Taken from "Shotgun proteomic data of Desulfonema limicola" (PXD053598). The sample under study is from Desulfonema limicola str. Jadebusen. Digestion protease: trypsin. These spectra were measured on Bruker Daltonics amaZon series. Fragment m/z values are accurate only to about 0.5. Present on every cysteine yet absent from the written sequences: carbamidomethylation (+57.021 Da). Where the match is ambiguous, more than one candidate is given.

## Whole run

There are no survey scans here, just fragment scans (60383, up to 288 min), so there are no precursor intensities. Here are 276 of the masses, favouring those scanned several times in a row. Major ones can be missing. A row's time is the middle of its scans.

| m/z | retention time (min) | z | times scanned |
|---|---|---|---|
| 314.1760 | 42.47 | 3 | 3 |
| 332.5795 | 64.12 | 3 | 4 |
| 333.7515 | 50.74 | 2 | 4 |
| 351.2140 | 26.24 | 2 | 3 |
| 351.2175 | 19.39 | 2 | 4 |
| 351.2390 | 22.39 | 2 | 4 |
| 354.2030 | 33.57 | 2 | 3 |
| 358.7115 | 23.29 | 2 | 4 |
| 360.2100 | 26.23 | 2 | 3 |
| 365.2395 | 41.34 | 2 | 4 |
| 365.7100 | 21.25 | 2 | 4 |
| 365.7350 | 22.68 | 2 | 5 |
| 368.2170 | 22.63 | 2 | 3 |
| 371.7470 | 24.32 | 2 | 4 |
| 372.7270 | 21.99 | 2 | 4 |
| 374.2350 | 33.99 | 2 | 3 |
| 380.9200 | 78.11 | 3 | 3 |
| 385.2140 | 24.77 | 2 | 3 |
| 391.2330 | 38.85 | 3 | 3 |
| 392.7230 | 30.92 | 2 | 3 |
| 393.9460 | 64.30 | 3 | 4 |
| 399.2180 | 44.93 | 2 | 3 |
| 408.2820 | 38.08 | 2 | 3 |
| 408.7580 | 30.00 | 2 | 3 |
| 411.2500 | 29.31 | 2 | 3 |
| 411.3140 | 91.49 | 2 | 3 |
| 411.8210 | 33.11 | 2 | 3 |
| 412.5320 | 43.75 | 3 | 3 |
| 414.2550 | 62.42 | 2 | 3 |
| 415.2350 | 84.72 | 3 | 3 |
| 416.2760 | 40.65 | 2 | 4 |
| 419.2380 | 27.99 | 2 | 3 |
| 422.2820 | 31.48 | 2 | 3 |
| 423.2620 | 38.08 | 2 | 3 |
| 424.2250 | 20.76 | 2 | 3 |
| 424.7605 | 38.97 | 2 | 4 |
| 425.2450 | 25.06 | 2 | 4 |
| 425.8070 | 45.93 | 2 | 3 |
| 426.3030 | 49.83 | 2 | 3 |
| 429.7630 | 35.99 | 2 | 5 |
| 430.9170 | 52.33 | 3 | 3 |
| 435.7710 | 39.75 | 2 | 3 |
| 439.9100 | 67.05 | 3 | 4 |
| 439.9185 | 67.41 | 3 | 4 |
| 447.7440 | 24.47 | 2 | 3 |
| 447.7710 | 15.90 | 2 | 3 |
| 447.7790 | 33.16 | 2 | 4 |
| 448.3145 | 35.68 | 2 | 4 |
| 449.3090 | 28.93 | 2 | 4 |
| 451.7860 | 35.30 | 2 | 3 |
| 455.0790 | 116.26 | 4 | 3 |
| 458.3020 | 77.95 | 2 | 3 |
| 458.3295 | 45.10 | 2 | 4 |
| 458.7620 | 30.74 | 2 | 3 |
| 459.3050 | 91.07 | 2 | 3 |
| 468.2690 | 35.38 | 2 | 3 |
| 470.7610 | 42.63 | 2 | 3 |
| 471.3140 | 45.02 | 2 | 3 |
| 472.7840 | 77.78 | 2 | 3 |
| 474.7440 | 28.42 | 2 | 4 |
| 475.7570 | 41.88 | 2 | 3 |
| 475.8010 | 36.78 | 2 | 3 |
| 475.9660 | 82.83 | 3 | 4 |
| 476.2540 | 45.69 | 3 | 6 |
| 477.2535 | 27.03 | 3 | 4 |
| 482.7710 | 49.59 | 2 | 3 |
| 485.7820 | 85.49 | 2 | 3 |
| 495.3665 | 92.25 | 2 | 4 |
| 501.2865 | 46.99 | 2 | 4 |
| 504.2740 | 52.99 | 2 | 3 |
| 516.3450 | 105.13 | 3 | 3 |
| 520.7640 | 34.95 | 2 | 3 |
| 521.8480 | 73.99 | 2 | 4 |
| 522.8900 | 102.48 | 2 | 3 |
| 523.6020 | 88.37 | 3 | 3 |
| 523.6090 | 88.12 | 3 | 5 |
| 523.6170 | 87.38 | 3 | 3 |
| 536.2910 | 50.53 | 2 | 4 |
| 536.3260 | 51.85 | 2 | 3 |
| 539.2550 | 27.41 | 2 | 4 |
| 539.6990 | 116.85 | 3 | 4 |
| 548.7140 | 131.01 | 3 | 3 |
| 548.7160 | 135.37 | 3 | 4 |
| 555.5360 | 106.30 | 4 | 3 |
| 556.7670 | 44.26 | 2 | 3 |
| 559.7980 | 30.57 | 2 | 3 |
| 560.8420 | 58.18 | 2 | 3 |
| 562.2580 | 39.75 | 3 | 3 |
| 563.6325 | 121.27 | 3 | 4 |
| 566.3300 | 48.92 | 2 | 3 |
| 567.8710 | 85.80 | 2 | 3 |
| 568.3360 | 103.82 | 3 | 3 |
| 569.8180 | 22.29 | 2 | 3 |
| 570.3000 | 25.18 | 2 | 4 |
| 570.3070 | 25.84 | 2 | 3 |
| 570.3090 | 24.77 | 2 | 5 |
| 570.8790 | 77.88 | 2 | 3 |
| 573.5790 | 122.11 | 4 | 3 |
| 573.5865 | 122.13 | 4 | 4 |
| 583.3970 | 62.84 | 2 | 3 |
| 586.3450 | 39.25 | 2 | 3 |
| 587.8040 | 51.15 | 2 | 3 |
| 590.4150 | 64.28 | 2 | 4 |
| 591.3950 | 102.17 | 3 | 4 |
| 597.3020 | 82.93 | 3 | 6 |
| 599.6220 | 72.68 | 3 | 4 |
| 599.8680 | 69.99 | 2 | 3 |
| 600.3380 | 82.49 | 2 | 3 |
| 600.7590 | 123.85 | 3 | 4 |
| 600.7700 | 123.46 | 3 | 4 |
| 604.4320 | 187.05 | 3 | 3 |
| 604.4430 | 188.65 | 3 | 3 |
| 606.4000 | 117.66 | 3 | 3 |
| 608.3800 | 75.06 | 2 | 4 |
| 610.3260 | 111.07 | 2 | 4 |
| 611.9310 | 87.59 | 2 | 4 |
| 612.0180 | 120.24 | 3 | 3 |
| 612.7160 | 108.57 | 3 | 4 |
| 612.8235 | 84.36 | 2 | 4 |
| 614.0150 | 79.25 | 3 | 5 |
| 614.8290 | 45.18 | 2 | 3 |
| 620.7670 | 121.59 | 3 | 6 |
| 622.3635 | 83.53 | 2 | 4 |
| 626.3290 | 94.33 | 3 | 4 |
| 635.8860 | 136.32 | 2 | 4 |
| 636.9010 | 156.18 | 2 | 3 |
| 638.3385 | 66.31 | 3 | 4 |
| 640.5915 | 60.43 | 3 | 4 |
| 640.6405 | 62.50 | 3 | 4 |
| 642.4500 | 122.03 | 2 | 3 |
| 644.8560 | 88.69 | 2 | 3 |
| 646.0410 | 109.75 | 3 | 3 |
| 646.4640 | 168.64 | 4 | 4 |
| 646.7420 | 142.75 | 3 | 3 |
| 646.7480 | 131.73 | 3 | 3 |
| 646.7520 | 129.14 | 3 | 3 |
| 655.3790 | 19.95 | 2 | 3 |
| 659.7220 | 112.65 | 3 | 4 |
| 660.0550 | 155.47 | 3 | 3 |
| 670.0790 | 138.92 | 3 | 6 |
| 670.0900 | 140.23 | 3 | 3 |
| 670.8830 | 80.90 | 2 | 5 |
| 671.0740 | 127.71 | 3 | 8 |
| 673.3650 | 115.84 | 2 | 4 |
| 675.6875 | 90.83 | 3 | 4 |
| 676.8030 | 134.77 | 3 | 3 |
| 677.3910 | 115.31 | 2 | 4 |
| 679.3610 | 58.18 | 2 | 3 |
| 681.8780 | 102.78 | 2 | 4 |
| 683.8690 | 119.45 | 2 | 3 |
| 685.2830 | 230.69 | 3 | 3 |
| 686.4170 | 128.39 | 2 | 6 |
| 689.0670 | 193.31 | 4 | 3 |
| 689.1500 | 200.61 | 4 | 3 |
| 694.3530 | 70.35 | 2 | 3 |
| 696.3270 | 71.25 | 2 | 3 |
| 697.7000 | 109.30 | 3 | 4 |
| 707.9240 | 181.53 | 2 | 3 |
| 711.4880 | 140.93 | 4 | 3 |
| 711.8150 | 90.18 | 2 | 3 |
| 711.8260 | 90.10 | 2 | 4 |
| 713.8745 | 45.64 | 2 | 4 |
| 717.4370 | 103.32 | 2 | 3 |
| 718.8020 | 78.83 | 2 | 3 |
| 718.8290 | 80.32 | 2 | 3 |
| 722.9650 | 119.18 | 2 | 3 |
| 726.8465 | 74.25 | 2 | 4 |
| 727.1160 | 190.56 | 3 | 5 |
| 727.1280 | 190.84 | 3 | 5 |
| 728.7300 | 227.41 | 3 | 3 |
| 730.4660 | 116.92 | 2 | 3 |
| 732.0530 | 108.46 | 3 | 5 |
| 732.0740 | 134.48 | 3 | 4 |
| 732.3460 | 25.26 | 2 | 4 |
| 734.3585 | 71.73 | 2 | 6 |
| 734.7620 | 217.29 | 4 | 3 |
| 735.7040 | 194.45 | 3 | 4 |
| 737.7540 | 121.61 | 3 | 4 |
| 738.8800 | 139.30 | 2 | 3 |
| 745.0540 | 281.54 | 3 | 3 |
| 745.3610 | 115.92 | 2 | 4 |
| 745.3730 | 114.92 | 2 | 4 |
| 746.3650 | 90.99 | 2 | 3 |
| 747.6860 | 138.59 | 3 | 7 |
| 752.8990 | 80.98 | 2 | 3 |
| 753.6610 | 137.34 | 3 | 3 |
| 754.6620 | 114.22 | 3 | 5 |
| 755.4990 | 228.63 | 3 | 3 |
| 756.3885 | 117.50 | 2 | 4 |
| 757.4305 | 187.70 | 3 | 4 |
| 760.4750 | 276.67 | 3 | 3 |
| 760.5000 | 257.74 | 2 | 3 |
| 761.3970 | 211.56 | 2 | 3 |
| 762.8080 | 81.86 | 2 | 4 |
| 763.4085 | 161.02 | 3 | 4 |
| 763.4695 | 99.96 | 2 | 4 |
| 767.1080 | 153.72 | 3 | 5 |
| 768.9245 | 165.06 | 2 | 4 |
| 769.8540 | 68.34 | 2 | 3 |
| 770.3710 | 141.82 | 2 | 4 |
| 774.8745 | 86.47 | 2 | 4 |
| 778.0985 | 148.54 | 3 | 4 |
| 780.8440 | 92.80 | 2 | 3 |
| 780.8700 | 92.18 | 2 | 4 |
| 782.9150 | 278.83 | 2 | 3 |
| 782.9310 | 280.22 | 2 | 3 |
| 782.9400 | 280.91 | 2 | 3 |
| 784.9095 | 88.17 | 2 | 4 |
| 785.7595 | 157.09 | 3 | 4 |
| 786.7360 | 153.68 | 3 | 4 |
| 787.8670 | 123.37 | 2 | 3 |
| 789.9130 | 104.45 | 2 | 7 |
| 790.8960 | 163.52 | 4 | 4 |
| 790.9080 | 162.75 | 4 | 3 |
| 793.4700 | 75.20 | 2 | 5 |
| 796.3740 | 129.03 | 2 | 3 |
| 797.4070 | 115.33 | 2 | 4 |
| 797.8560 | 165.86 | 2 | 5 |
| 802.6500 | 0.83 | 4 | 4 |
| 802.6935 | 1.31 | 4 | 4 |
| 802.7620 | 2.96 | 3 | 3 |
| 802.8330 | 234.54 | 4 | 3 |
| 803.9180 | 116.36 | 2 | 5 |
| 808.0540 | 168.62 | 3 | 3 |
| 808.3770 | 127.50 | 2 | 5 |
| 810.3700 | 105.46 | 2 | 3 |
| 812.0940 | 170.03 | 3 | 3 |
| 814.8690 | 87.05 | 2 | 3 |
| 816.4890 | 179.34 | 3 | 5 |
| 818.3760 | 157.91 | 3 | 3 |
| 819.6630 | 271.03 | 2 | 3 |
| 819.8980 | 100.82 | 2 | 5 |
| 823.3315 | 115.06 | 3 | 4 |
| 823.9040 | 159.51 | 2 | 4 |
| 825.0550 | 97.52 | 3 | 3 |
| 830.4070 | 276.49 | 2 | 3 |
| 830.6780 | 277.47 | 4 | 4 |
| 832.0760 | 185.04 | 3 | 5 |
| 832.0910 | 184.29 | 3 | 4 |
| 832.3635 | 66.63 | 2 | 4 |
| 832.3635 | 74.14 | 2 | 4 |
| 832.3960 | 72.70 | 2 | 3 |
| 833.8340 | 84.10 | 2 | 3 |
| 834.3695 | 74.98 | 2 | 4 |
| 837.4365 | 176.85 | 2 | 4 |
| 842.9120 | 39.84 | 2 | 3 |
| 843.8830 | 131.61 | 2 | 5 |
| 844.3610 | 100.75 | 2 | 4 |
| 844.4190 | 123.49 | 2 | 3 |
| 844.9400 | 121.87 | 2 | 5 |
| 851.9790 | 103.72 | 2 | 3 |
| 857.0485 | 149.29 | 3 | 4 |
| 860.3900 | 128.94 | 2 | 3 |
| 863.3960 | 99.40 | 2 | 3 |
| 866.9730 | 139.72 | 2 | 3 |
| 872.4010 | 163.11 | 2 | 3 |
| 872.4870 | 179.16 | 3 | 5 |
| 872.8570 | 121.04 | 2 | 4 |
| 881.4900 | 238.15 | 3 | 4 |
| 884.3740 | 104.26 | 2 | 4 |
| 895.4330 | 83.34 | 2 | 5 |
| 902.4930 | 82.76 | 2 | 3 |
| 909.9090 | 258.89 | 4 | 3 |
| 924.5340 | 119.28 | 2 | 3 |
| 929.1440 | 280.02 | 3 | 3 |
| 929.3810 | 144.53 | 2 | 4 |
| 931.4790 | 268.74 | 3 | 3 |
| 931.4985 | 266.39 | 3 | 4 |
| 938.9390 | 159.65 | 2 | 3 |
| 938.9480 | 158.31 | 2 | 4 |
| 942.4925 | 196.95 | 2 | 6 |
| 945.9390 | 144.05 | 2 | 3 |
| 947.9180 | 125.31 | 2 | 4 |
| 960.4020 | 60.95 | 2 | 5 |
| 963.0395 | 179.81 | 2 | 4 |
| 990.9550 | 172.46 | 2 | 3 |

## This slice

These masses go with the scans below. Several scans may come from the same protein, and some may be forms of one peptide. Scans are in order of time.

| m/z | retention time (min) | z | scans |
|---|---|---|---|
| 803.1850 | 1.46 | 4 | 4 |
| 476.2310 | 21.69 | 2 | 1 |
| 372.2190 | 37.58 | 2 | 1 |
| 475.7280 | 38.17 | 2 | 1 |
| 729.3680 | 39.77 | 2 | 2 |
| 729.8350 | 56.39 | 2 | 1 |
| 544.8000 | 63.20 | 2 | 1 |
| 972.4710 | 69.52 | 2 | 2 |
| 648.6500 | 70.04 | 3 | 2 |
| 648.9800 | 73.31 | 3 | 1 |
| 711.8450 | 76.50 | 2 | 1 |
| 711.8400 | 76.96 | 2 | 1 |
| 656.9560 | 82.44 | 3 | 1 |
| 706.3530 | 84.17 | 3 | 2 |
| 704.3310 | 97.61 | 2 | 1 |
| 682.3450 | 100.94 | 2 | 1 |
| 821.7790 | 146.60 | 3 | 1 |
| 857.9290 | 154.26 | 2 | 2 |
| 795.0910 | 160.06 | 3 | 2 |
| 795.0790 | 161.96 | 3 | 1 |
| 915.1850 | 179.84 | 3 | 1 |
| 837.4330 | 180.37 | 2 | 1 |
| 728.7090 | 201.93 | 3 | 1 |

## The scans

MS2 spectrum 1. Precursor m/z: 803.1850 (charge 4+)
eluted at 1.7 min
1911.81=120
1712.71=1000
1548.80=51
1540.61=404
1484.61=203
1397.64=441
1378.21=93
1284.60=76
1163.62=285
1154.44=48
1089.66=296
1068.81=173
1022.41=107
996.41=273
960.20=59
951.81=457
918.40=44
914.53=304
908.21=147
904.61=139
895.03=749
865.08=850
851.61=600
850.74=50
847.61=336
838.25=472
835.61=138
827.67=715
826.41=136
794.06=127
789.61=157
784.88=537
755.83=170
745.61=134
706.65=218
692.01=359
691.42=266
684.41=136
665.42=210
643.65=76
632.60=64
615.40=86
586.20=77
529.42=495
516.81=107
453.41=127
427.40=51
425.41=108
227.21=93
Identified fragments: {"y7": 918.40, "y12^2+": 706.65, "y14^2+ +LE": 827.67, "b12": 1163.62, "b14 +YA": 1397.64, "b15 +S": 1484.61, "b25^2+": 1284.60, "b11-17": 1089.66, "b17-17^2+ or b17-18^2+": 826.41, "y13 or y29^2+": 1540.61}
Plausible peptides: {"QHALSIANALSGYASALEAPIIVYLDVRPR selected as M+1": "toss-up", "QHALSIAN[Deamidated]ALSGYASALEAPIIVYLDVRPR": "long shot"}
Either deamidation, or the instrument picked a heavier isotope.

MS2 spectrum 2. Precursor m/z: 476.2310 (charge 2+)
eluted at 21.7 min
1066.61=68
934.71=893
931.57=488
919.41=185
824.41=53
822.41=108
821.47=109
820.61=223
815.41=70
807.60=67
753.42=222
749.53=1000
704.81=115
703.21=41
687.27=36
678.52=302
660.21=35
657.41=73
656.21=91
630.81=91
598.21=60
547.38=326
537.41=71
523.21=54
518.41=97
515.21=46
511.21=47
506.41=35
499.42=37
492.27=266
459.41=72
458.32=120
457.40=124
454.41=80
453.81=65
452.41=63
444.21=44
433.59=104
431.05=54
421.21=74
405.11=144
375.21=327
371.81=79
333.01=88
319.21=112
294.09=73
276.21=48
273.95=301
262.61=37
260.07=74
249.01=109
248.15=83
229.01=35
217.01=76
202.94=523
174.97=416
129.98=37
Identified fragments: {"y2 +TK": 248.15, "y3 +A": 319.21, "y4 +N": 433.59, "y5 +N": 547.38, "y6 +M": 678.52, "y7 +A": 749.53, "y7^2+": 375.21, "y8 +A": 820.61, "b2 +MA": 202.94, "b4 +AM": 405.11, "b7-17": 687.27, "a2": 174.97, "b3 or y5^2+": 273.95, "y8 isotope": 821.47}
Plausible peptides: {"MAAMNNATK": "near certain"}

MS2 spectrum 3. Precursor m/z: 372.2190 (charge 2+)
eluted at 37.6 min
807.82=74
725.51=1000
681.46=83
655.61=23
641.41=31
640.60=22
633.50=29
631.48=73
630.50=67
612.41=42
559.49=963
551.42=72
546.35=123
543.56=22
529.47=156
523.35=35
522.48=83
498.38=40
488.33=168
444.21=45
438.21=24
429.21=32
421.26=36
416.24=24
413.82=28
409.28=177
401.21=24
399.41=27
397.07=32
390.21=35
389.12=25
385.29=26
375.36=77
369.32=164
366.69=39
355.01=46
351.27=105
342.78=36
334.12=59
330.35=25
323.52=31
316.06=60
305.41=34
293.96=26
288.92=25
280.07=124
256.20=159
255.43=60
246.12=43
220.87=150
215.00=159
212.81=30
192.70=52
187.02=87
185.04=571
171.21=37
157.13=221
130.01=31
Identified fragments: {"y2 +AR": 246.12, "y3 +E": 375.36, "y4 +L": 488.33, "y5 +A": 559.49, "y6 +A": 630.50, "b2 +LA": 185.04, "b3 +A": 256.20, "b4 +L": 369.32, "b5 +E": 498.38, "y6-18": 612.41, "b4-18": 351.27, "b6-18": 551.42, "a2 or y1-18": 157.13}
Plausible peptides: {"LAALEAR": "very likely"}

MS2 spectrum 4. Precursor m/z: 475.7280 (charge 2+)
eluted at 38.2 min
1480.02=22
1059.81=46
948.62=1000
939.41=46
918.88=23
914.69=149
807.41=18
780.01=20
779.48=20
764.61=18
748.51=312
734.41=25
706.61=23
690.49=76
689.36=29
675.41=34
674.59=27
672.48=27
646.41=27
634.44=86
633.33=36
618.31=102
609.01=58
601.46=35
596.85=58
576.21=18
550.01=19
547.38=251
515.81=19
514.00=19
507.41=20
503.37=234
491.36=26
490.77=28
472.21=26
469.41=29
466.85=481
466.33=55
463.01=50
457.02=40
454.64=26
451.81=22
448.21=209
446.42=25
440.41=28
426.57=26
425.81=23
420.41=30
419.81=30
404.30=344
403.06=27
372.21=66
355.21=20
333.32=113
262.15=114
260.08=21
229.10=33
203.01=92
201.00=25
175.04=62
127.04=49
Identified fragments: {"y2 +SR": 262.15, "y3 +A": 333.32, "y4 +A": 404.30, "y5 +V": 503.37, "y6 +M": 634.44, "y7 +N": 748.51, "y8^2+ +M": 440.41, "b2 +AM": 203.01, "b4 +NM": 448.21, "b5 +V": 547.38, "b6 +A": 618.31, "b7 +A": 689.36, "b6-17": 601.46, "b7-17": 672.48, "p-18^2+": 466.85}
Plausible peptides: {"AMNMVAASR": "near certain"}

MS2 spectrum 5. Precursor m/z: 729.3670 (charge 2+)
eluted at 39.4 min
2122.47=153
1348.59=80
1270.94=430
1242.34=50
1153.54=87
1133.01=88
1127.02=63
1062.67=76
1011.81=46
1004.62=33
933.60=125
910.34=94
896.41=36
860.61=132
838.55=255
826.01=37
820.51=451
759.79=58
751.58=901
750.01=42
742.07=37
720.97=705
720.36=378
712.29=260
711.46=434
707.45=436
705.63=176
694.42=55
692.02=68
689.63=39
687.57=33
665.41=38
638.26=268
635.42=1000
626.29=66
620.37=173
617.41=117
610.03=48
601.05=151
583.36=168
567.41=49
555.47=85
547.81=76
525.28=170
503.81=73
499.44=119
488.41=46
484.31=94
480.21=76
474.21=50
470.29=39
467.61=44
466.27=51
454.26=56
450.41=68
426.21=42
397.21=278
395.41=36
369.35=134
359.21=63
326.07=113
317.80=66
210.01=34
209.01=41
Identified fragments: {"y8": 707.45, "y9 +I": 820.51, "y10 +I": 933.60, "y10^2+": 467.61, "y11 +A": 1004.62, "y14^2+ +HAG": 635.42, "b3 +MGH": 326.07, "b4 +A": 397.21, "b5 +G": 454.26, "b6 +A": 525.28, "b7 +I": 638.26, "b8 +I": 751.58, "b9 +S": 838.55, "b13": 1153.54, "a4": 369.35, "a5": 426.21, "y7 or b7-18": 620.37, "p-18^2+": 720.36}
Plausible peptides: {"MGHAGAIISGNSGTGK": "near certain"}

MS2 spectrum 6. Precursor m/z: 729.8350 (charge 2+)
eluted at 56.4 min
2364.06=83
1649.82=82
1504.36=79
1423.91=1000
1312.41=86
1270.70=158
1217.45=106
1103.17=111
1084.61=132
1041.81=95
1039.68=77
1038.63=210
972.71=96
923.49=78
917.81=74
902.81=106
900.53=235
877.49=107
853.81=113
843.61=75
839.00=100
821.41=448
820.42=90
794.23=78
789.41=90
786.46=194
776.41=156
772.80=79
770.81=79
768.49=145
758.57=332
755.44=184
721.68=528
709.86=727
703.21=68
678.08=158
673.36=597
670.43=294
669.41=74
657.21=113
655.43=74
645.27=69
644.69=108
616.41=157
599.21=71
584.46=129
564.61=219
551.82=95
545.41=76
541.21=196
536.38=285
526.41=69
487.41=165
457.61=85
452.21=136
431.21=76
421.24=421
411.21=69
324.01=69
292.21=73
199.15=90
Identified fragments: {"y4": 421.24, "y5 +D": 536.38, "y6 +H": 673.36, "y8 +AV": 843.61, "y9 +G": 900.53, "y11^2+ +MA": 551.82, "y13^2+ +GE": 645.27, "b7": 616.41, "b9 +AV": 786.46, "b10 +H": 923.49, "b11 +D": 1038.63, "y6-18": 655.43, "y7-17": 755.44, "y11-18": 1084.61, "y13-18": 1270.70, "b8-18": 669.41, "b8-17": 670.43, "b9-18": 768.49, "b11 isotope": 1039.68}
Plausible peptides: {"GLGEMAGAVHDCGGK": "near certain"}

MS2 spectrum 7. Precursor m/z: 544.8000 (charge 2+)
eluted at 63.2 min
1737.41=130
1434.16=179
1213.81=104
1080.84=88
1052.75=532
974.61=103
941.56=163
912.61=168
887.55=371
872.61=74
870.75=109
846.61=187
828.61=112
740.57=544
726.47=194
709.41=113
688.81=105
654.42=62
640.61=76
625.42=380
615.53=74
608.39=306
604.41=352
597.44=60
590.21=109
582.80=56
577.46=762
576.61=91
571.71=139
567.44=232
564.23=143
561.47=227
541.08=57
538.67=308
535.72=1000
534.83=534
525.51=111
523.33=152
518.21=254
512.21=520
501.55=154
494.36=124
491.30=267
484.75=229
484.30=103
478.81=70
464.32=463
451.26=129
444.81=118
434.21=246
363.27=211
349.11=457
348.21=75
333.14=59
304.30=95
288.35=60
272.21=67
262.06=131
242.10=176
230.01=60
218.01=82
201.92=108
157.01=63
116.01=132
Identified fragments: {"y2 +AK": 218.01, "y3 +D": 333.14, "y4 +T": 434.21, "y5 +G": 491.30, "y6 +L": 604.41, "y8 +EI": 846.61, "y9 +Q": 974.61, "b2 +LQ": 242.10, "b4 +EI": 484.30, "b5 +L": 597.44, "b6 +G": 654.42, "b8 +TD": 870.75, "b9 +A": 941.56, "y8-18": 828.61, "y9-18^2+": 478.81, "p-18^2+": 535.72}
Plausible peptides: {"LQEILGTDAK selected as M+1": "near certain"}

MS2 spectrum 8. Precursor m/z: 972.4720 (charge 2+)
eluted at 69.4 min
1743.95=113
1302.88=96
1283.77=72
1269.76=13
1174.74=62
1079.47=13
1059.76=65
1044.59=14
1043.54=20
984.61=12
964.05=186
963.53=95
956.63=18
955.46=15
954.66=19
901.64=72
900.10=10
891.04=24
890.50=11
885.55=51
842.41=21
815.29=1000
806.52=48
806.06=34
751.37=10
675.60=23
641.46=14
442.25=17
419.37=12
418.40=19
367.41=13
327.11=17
Identified fragments: {"y4": 418.40, "y7 +SAV": 675.60, "y9 +PE": 901.64, "y11 +AS": 1059.76, "y12 +D": 1174.74, "y13 +K": 1302.88, "y16^2+ +PND": 815.29, "y17 +D": 1743.95, "b8": 885.55, "b9 +A": 956.63, "b10 +S": 1043.54, "b12 +PE": 1269.76, "y16-18^2+": 806.06, "p-18^2+": 963.53, "b10 isotope": 1044.59}
Plausible peptides: {"SIDPNDKDASPESAVATVK": "near certain"}

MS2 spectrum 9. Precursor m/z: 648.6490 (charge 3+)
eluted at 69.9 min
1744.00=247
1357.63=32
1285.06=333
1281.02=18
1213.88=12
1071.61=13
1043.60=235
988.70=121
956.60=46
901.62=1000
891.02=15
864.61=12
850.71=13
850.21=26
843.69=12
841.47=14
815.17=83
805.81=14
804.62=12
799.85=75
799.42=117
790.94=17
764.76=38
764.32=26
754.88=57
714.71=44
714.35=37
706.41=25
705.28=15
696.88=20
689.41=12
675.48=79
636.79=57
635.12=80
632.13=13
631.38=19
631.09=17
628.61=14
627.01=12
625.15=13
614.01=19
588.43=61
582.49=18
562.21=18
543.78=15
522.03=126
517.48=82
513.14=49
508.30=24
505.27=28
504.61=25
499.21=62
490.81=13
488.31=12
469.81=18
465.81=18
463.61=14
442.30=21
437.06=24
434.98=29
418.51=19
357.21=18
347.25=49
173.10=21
The same neutral mass as scan 8, in a different charge state. The peaks in common include scan 8's b9, b10, y7, y9, y16^2+ and y17.
Identified fragments: {"y3 +TVK": 347.25, "y5 +VA": 517.48, "y7 +SA": 675.48, "y9 +PE": 901.62, "y10 +S": 988.70, "y16^2+": 815.17, "y17 +D": 1744.00, "b9": 956.60, "b10 +S": 1043.60, "b14^2+": 714.71, "b15^2+ +V": 764.32, "b16^2+ +A": 799.42, "b17^2+ +T": 850.21, "y9-18^2+": 442.30, "b15-18^2+": 754.88}
Plausible peptides: {"SIDPNDKDASPESAVATVK": "near certain"}

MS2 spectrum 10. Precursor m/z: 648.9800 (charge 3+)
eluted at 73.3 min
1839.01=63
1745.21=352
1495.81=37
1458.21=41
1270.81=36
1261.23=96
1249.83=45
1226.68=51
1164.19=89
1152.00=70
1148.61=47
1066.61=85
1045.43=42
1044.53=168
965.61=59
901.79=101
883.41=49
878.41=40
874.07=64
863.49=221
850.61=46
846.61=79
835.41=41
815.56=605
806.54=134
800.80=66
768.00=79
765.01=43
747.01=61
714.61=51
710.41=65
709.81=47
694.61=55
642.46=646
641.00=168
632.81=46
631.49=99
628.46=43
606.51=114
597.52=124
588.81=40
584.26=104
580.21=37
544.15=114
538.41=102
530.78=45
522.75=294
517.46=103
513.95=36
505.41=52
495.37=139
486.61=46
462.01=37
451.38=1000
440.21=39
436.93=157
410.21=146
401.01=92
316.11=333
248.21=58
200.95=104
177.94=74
Identified fragments: {"y5": 517.46, "y9": 901.79, "y9^2+": 451.38, "y14^2+": 709.81, "y16^2+ +PN[Deamidated]": 815.56, "y16^3+": 544.15, "y17 +D": 1745.21, "b3 +SID": 316.11, "b10": 1044.53, "b10^2+": 522.75, "b12 +PE": 1270.81, "b17^2+": 850.61, "y16-18^2+": 806.54, "b10-18^2+": 513.95, "b2 or y4-18^2+": 200.95, "y16-18^3+ or y16-17^3+": 538.41, "b10 isotope": 1045.43}
Plausible peptides: {"SIDPN[Deamidated]DKDASPESAVATVK": "long shot"}

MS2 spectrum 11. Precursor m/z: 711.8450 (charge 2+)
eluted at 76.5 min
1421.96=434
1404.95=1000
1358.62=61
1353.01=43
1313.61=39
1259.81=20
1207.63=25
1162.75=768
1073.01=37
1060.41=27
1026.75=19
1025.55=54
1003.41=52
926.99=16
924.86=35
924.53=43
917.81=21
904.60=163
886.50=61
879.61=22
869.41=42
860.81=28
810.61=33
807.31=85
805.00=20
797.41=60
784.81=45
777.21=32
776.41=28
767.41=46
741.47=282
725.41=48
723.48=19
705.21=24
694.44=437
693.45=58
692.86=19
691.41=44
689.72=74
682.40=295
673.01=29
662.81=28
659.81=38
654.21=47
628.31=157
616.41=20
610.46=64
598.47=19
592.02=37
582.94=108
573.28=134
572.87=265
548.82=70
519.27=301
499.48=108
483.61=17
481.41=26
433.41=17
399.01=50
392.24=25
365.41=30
Identified fragments: {"y3 +FAK": 365.41, "y5 +PG": 519.27, "y6 +Y": 682.40, "y8 +EI": 924.53, "y9 +T": 1025.55, "y10 +H": 1162.75, "b4": 499.48, "b5 +E": 628.31, "b6 +I": 741.47, "b7 +Y": 904.60, "y10-18^2+": 572.87, "b4-18": 481.41, "b5-18": 610.46, "b6-18": 723.48, "b7-18": 886.50}
Plausible peptides: {"MEHTEIYPGFAK": "near certain"}

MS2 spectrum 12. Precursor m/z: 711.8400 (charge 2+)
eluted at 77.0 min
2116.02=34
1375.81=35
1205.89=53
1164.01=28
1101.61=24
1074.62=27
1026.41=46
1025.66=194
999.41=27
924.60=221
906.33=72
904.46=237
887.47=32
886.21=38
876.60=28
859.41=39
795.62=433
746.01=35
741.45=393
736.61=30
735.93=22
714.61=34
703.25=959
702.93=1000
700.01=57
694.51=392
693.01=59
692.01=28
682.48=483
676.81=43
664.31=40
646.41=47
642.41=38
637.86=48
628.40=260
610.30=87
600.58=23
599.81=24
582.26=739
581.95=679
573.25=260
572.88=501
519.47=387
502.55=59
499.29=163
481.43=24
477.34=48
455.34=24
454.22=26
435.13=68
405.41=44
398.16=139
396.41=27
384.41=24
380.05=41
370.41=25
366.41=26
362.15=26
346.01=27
The same precursor as scan 11 and at about the same time. Shared peaks include that scan's b4, b5, b6, b7, y5, y6, y8 and y9.
Identified fragments: {"y5": 519.47, "y6 +Y": 682.48, "y7 +I": 795.62, "y8 +E": 924.60, "y9 +T": 1025.66, "y10^2+ +H": 582.26, "y11^2+ +E": 646.41, "b3 +MEH": 398.16, "b4 +T": 499.29, "b5 +E": 628.40, "b6 +I": 741.45, "b7 +Y": 904.46, "y4-17": 405.41, "y10-18^2+": 572.88, "b4-18": 481.43, "b5-18": 610.30, "b7-17": 887.47, "a3": 370.41, "a7": 876.60, "p-18^2+": 702.93}
Plausible peptides: {"MEHTEIYPGFAK": "near certain"}

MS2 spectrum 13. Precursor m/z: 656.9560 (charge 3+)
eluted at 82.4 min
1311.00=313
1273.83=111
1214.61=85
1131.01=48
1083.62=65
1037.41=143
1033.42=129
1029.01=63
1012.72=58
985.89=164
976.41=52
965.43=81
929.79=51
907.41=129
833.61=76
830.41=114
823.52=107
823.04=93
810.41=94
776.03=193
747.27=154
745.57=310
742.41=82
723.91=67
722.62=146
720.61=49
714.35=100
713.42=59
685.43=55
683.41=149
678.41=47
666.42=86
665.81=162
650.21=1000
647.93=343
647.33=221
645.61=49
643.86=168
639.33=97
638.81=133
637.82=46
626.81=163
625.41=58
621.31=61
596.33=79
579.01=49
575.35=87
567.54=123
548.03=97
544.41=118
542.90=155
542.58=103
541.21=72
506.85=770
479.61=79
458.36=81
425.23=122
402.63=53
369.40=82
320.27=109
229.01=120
Identified fragments: {"y7": 745.57, "y9^2+ +PD": 479.61, "y11 +CR": 1273.83, "y12^2+ +G": 665.81, "y13^2+ +I": 722.62, "y15^2+ +TT": 823.52, "b3 +CYT": 425.23, "b5 +TI": 639.33, "b8 +GCR": 1012.72, "b8^2+": 506.85, "y13-18^2+": 713.42, "b5-18": 621.31, "b6-18": 678.41}
Plausible peptides: {"CYTTIGCRPDEMGVGPR": "very likely"}

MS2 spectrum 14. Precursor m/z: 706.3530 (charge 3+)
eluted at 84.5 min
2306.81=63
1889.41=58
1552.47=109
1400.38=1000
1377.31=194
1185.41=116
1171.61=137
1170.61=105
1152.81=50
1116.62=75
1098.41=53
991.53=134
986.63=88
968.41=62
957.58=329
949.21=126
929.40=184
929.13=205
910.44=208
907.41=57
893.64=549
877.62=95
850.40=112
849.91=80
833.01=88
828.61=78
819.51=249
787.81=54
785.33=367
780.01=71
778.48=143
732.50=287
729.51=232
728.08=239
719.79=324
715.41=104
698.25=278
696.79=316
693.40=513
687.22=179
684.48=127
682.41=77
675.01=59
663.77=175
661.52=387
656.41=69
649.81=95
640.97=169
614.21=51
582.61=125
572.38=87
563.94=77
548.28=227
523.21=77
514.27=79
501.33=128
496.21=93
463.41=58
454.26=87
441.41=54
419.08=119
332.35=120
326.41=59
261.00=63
Identified fragments: {"y3 +GGK": 261.00, "y4 +A": 332.35, "y5 +S": 419.08, "y6 +E": 548.28, "y7 +I": 661.52, "y8 +A": 732.50, "y9 +S": 819.51, "y11 +TA": 991.53, "y11^2+": 496.21, "y15^2+": 696.79, "b4": 454.26, "b11^2+": 563.94, "b12^2+ +T": 614.21, "b13^2+ +A": 649.81, "b14^2+ +S": 693.40, "b16^2+ +AI": 785.33, "b17^2+ +E": 850.40, "b18^2+ +S": 893.64, "b19^2+ +A": 929.13, "b20^2+ +G": 957.58, "y8-17": 715.41, "b9-17": 910.44, "b13-18^2+": 640.97, "b14-18^2+": 684.48, "b15-18^2+": 719.79}
Plausible peptides: {"KPEVTIGSDQATASAIESAGGK": "near certain"}

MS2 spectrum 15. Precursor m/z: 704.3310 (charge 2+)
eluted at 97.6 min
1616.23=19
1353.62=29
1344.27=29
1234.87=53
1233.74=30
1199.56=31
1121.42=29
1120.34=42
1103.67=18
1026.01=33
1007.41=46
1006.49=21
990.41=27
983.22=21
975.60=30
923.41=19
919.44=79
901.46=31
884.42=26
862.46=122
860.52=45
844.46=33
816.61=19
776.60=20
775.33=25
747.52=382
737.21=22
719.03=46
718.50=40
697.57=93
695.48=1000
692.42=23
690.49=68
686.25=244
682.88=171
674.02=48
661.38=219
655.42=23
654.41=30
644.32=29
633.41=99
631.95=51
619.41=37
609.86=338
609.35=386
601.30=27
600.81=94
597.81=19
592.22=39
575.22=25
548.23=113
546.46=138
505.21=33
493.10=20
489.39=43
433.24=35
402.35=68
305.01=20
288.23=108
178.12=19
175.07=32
Identified fragments: {"y1 +R": 175.07, "y2 +I": 288.23, "y4 +M[Oxidation]L": 548.23, "y6 +AQ": 747.52, "y7 +D": 862.46, "b5": 546.46, "b6 +D": 661.38, "b8 +AQ": 860.52, "b9 +M[Oxidation]": 1007.41, "b10 +L": 1120.34, "b11 +I": 1233.74, "y7-18": 844.46, "b6-17": 644.32, "a6": 633.41, "p-18^2+": 695.48, "b10 isotope": 1121.42}
Plausible peptides: {"TDNSKDAQM[Oxidation]LIR": "toss-up"}

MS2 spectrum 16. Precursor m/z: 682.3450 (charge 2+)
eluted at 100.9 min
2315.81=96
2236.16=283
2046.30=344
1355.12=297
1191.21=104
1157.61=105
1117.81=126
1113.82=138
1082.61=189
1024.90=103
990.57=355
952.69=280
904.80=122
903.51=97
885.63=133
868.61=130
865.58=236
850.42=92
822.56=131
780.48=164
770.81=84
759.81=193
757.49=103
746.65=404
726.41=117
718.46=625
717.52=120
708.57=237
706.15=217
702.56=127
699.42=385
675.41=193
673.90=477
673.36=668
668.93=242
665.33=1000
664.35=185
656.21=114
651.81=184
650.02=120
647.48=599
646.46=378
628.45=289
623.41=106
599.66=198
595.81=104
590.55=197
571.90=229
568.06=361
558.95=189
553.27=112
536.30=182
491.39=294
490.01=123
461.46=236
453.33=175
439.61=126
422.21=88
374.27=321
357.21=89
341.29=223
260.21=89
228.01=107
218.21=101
Identified fragments: {"y3 +QAR": 374.27, "y4 +S": 461.46, "y5 +E": 590.55, "y6 +G": 647.48, "y7 +A": 718.46, "y8 +F": 865.58, "y9 +S": 952.69, "b3 +NLL": 341.29, "b6 +ASF": 646.46, "b7 +A": 717.52, "b9 +GE": 903.51, "b10 +S": 990.57, "y3-17": 357.21, "b6-18": 628.45, "b7-18": 699.42, "b8-17": 757.49, "b9-18": 885.63, "p-18^2+": 673.36}
Plausible peptides: {"NLLASFAGESQAR": "near certain"}

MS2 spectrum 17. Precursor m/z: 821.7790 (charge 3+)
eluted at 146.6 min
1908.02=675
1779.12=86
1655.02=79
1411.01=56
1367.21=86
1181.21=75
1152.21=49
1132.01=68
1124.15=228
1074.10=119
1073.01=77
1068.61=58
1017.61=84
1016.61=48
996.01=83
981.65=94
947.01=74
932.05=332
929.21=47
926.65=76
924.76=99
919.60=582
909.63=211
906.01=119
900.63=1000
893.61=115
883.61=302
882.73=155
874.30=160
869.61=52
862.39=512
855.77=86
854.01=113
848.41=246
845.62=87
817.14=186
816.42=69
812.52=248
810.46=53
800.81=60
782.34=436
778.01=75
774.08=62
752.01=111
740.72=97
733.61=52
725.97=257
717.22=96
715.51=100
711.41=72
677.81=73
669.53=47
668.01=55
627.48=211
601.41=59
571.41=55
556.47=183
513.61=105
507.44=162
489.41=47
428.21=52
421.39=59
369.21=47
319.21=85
Identified fragments: {"y6": 556.47, "y7 +A": 627.48, "y9 +CI": 900.63, "y10^2+ +I": 507.44, "y12^2+ +GA": 571.41, "y14^2+ +PV": 669.53, "y15^2+ +K": 733.61, "y15^3+": 489.41, "y18^2+ +LAN": 882.73, "y19^2+ +V": 932.05, "b5": 601.41, "b14^2+": 725.97, "b15^2+ +I": 782.34, "b16^2+ +C": 862.39, "b18 +IA": 1908.02, "b21^2+ +PAA": 1074.10, "y9-17": 883.61, "b9-17": 981.65, "b14-18^2+": 717.22, "y8 or y22-18^3+": 740.72}
Plausible peptides: {"ILNEMVLANKPVGAICIAPAAVAK": "very likely"}

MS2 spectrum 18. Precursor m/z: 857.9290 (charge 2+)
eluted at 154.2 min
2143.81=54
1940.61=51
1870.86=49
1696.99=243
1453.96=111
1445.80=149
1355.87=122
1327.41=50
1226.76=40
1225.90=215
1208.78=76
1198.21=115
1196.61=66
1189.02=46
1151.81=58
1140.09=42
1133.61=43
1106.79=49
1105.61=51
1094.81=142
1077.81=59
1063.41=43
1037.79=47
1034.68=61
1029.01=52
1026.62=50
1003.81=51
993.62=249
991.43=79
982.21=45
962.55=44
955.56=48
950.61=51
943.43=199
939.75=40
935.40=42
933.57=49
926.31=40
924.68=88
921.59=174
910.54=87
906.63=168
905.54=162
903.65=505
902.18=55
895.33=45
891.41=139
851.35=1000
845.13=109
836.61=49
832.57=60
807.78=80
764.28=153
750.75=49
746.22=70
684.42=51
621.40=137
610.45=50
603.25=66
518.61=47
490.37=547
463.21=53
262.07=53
Identified fragments: {"y4": 490.37, "y5 +M": 621.40, "y8 +NLG": 905.54, "y9 +E": 1034.68, "b8": 924.68, "b9 +L": 1037.79, "b10 +G": 1094.81, "b11 +M": 1225.90, "b13 +PM": 1453.96, "y12-18": 1355.87, "b8-18": 906.63, "b10-17": 1077.81, "b11-17": 1208.78, "b11 isotope": 1226.76}
Plausible peptides: {"QVNILLENLGMPMSR": "near certain"}

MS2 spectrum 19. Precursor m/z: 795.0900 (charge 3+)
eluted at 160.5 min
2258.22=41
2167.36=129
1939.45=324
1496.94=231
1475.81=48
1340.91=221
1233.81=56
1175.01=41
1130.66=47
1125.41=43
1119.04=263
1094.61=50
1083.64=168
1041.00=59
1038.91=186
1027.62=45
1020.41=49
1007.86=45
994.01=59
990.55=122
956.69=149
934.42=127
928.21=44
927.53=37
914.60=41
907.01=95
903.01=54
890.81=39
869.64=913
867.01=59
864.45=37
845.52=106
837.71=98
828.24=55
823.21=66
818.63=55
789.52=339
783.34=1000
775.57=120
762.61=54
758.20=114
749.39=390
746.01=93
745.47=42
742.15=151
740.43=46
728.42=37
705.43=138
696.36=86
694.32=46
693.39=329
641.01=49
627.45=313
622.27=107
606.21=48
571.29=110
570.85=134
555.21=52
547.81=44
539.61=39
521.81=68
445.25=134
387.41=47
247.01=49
Identified fragments: {"y4": 445.25, "y8": 869.64, "y9 +S": 956.69, "y11 +SS": 1130.66, "y12^2+ +I": 622.27, "y20^2+": 1007.86, "b13^2+": 570.85, "b14^2+ +I": 627.45, "b15 +S": 1340.91, "b17^2+ +SS": 758.20, "b23^2+": 1083.64, "b24^2+ +A": 1119.04, "b16-18^2+": 705.43, "b17-18": 1496.94, "p-18^3+": 789.52}
Plausible peptides: {"GIGAAAMGFGHAVISSSPIDVNLAK": "very likely"}

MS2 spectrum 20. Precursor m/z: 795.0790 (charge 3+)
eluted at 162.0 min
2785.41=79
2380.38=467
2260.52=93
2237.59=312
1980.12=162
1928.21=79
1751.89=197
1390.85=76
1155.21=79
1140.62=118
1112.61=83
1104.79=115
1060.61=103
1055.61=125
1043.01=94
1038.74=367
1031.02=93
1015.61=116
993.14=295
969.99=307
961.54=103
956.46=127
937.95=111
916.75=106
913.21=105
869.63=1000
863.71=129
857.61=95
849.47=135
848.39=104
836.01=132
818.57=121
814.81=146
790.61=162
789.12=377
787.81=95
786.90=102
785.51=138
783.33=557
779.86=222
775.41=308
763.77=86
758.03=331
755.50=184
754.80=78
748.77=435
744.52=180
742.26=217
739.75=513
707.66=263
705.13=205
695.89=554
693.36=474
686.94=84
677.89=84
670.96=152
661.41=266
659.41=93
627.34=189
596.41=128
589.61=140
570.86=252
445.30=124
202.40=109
Same precursor as scan 19. Shared peaks include scan 19's b13^2+, b14^2+, b17^2+, y4, y8 and y9.
Identified fragments: {"y4": 445.30, "y6 +DV": 659.41, "y8 +PI": 869.63, "y9 +S": 956.46, "y14^2+": 707.66, "y21^2+": 1043.01, "y21^3+": 695.89, "b13": 1140.62, "b13^2+": 570.86, "b14^2+ +I": 627.34, "b15^2+ +S": 670.96, "b17^2+ +SS": 758.03, "b21^2+": 969.99, "y7-18": 754.80, "y7-17": 755.50, "y11-18 or a13": 1112.61, "p-18^3+": 789.12}
Plausible peptides: {"GIGAAAMGFGHAVISSSPIDVNLAK": "very likely"}

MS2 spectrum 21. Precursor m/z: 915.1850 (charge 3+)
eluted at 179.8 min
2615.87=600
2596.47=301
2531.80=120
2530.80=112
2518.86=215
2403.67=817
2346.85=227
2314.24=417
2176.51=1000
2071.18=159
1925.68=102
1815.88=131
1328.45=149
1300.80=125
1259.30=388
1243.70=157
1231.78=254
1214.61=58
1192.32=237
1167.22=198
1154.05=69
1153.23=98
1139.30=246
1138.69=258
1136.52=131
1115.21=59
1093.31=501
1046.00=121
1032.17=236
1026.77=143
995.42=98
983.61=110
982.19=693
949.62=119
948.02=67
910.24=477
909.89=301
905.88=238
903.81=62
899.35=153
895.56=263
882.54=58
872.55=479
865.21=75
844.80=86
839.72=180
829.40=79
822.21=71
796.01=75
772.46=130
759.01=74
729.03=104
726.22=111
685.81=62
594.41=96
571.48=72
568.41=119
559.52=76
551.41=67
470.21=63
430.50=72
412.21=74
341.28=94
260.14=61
Identified fragments: {"y4": 430.50, "y5 +E": 559.52, "y10^2+": 571.48, "y18^2+": 982.19, "y20 +NV": 2176.51, "y23 +GAV": 2403.67, "y24^3+ +L": 839.72, "y25 +V": 2615.87, "b6": 568.41, "b21^2+": 1093.31, "b22^3+ +E": 772.46, "b6-17": 551.41, "b20-18^2+": 1026.77}
Plausible peptides: {"KVLGAVNVPLIVWGVGNPQKDEAVLK": "likely"}

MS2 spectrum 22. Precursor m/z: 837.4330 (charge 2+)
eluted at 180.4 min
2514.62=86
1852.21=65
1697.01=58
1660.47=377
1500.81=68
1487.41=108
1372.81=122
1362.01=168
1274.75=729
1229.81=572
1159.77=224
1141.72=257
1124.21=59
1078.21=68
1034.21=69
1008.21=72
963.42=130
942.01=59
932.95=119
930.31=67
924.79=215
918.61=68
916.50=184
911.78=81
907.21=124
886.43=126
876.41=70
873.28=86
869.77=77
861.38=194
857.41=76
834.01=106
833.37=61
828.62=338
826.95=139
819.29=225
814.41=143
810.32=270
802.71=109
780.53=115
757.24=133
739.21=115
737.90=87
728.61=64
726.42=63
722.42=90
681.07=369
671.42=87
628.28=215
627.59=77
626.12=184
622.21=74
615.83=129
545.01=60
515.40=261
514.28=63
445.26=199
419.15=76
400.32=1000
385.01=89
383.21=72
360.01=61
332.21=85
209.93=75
Identified fragments: {"y4": 400.32, "y5 +D": 515.40, "y6 +I": 628.28, "y7 +E": 757.24, "y11": 1229.81, "y12^2+ +M": 681.07, "b4": 445.26, "b7 +PFL": 802.71, "b10 +DEI": 1159.77, "b11 +D": 1274.75, "y4-17": 383.21, "y13-18^2+": 728.61, "b6-18": 671.42, "b10-18": 1141.72, "a5": 514.28, "p-18^2+": 828.62}
Plausible peptides: {"ISIMPFLDEIDPGAR": "near certain"}

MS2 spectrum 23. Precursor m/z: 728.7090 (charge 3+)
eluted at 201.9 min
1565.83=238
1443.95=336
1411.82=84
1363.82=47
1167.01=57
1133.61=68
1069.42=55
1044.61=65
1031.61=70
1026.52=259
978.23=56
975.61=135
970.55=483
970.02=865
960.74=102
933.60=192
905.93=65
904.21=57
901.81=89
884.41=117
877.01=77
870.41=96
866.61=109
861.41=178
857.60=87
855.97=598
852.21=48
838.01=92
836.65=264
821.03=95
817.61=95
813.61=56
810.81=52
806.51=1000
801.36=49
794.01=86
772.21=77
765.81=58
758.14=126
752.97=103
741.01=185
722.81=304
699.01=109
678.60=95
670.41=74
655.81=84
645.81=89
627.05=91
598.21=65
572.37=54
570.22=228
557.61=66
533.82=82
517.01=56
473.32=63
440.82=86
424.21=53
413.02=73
Relative to scan 20, this peptide measures about 199.11 Da lighter. Recurring here: scan 20's b17^2+ and b21^2+. Shifted by that mass: that scan's y8 to 670.41 (y6 here).
Identified fragments: {"y6": 670.41, "y10": 1044.61, "b7": 572.37, "b17^2+": 758.14, "b18^2+ +P": 806.51, "b21^2+ +IDV": 970.02, "y10-18": 1026.52, "p-18^3+": 722.81}
Plausible peptides: {"GIGAAAMGFGHAVISSSPIDVNL": "very likely"}

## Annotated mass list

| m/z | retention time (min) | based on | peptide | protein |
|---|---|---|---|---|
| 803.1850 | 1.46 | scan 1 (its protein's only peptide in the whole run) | QHALSIANALSGYASALEAPIIVYLDVRPR selected as M+1 (uncertain) | Uncharacterized protein (A0A975GEZ7), if the peptide is right (rests on one peptide) |
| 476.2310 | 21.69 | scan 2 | MAAMNNATK | atpG |
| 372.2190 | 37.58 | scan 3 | LAALEAR | cdhD |
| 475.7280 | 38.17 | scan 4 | AMNMVAASR | atpG |
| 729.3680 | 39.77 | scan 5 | MGHAGAIISGNSGTGK | sucD |
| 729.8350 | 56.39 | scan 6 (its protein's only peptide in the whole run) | GLGEMAGAVHDCGGK | NADH:flavin oxidoreductase (A0A975GIA8) (rests on one peptide) |
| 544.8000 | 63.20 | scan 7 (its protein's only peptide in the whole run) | LQEILGTDAK selected as M+1 | Bifunctional purine biosynthesis protein PurH domain-containing protein (A0A975B8A4) (rests on one peptide) |
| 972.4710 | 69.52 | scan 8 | SIDPNDKDASPESAVATVK | cdhD |
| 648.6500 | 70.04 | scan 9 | SIDPNDKDASPESAVATVK | cdhD |
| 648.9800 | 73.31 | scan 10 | SIDPN[Deamidated]DKDASPESAVATVK (only a guess) | cdhD, if the peptide is right |
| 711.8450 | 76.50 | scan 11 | MEHTEIYPGFAK | rbr |
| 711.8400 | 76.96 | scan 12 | MEHTEIYPGFAK | rbr |
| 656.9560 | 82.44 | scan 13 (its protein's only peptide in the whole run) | CYTTIGCRPDEMGVGPR | fadA (rests on one peptide) |
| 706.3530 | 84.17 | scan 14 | KPEVTIGSDQATASAIESAGGK | Glyxalase domain-containing protein (A0A975B792) |
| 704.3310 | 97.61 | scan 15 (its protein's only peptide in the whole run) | TDNSKDAQM[Oxidation]LIR (uncertain) | Extracellular solute-binding protein, family 3 (A0A975GGF7), if the peptide is right (rests on one peptide) |
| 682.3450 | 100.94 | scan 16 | NLLASFAGESQAR | rbr |
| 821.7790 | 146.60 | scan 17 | ILNEMVLANKPVGAICIAPAAVAK | Glyxalase domain-containing protein (A0A975B792) |
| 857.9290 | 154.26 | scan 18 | QVNILLENLGMPMSR | cdhD |
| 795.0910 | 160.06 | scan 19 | GIGAAAMGFGHAVISSSPIDVNLAK | cdhD |
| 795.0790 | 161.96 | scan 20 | GIGAAAMGFGHAVISSSPIDVNLAK | cdhD |
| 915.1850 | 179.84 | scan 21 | KVLGAVNVPLIVWGVGNPQKDEAVLK (uncertain) | cdhD, if the peptide is right |
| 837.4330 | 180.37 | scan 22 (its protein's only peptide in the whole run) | ISIMPFLDEIDPGAR | aroE2 (rests on one peptide) |
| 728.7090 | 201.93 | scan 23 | GIGAAAMGFGHAVISSSPIDVNL | cdhD |

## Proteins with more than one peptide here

- Scans 2 and 4: 2 peptides of ATP synthase gamma chain (atpG, A0A975B4F3). These scans cover residues 23-31 and 254-262 of its 299 residues.
- Scans 3, 8, 9, 18, 19, 20 and 23: 5 peptides of Acetyl-CoA decarbonylase/synthase complex, subunit delta (cdhD, A0A975B9A4). These scans cover residues 98-116, 165-204 and 479-485 of its 519 residues. Scans 10 and 21 may belong here too.
- Scans 11, 12 and 16: 2 peptides of Rubrerythrin (rbr, A0A975B3P6). These scans cover residues 12-24 and 96-107 of its 191 residues.
- Scans 14 and 17: 2 peptides of Glyxalase domain-containing protein (dnl_24460, A0A975B792). These scans cover residues 120-143 and 149-170 of its 217 residues.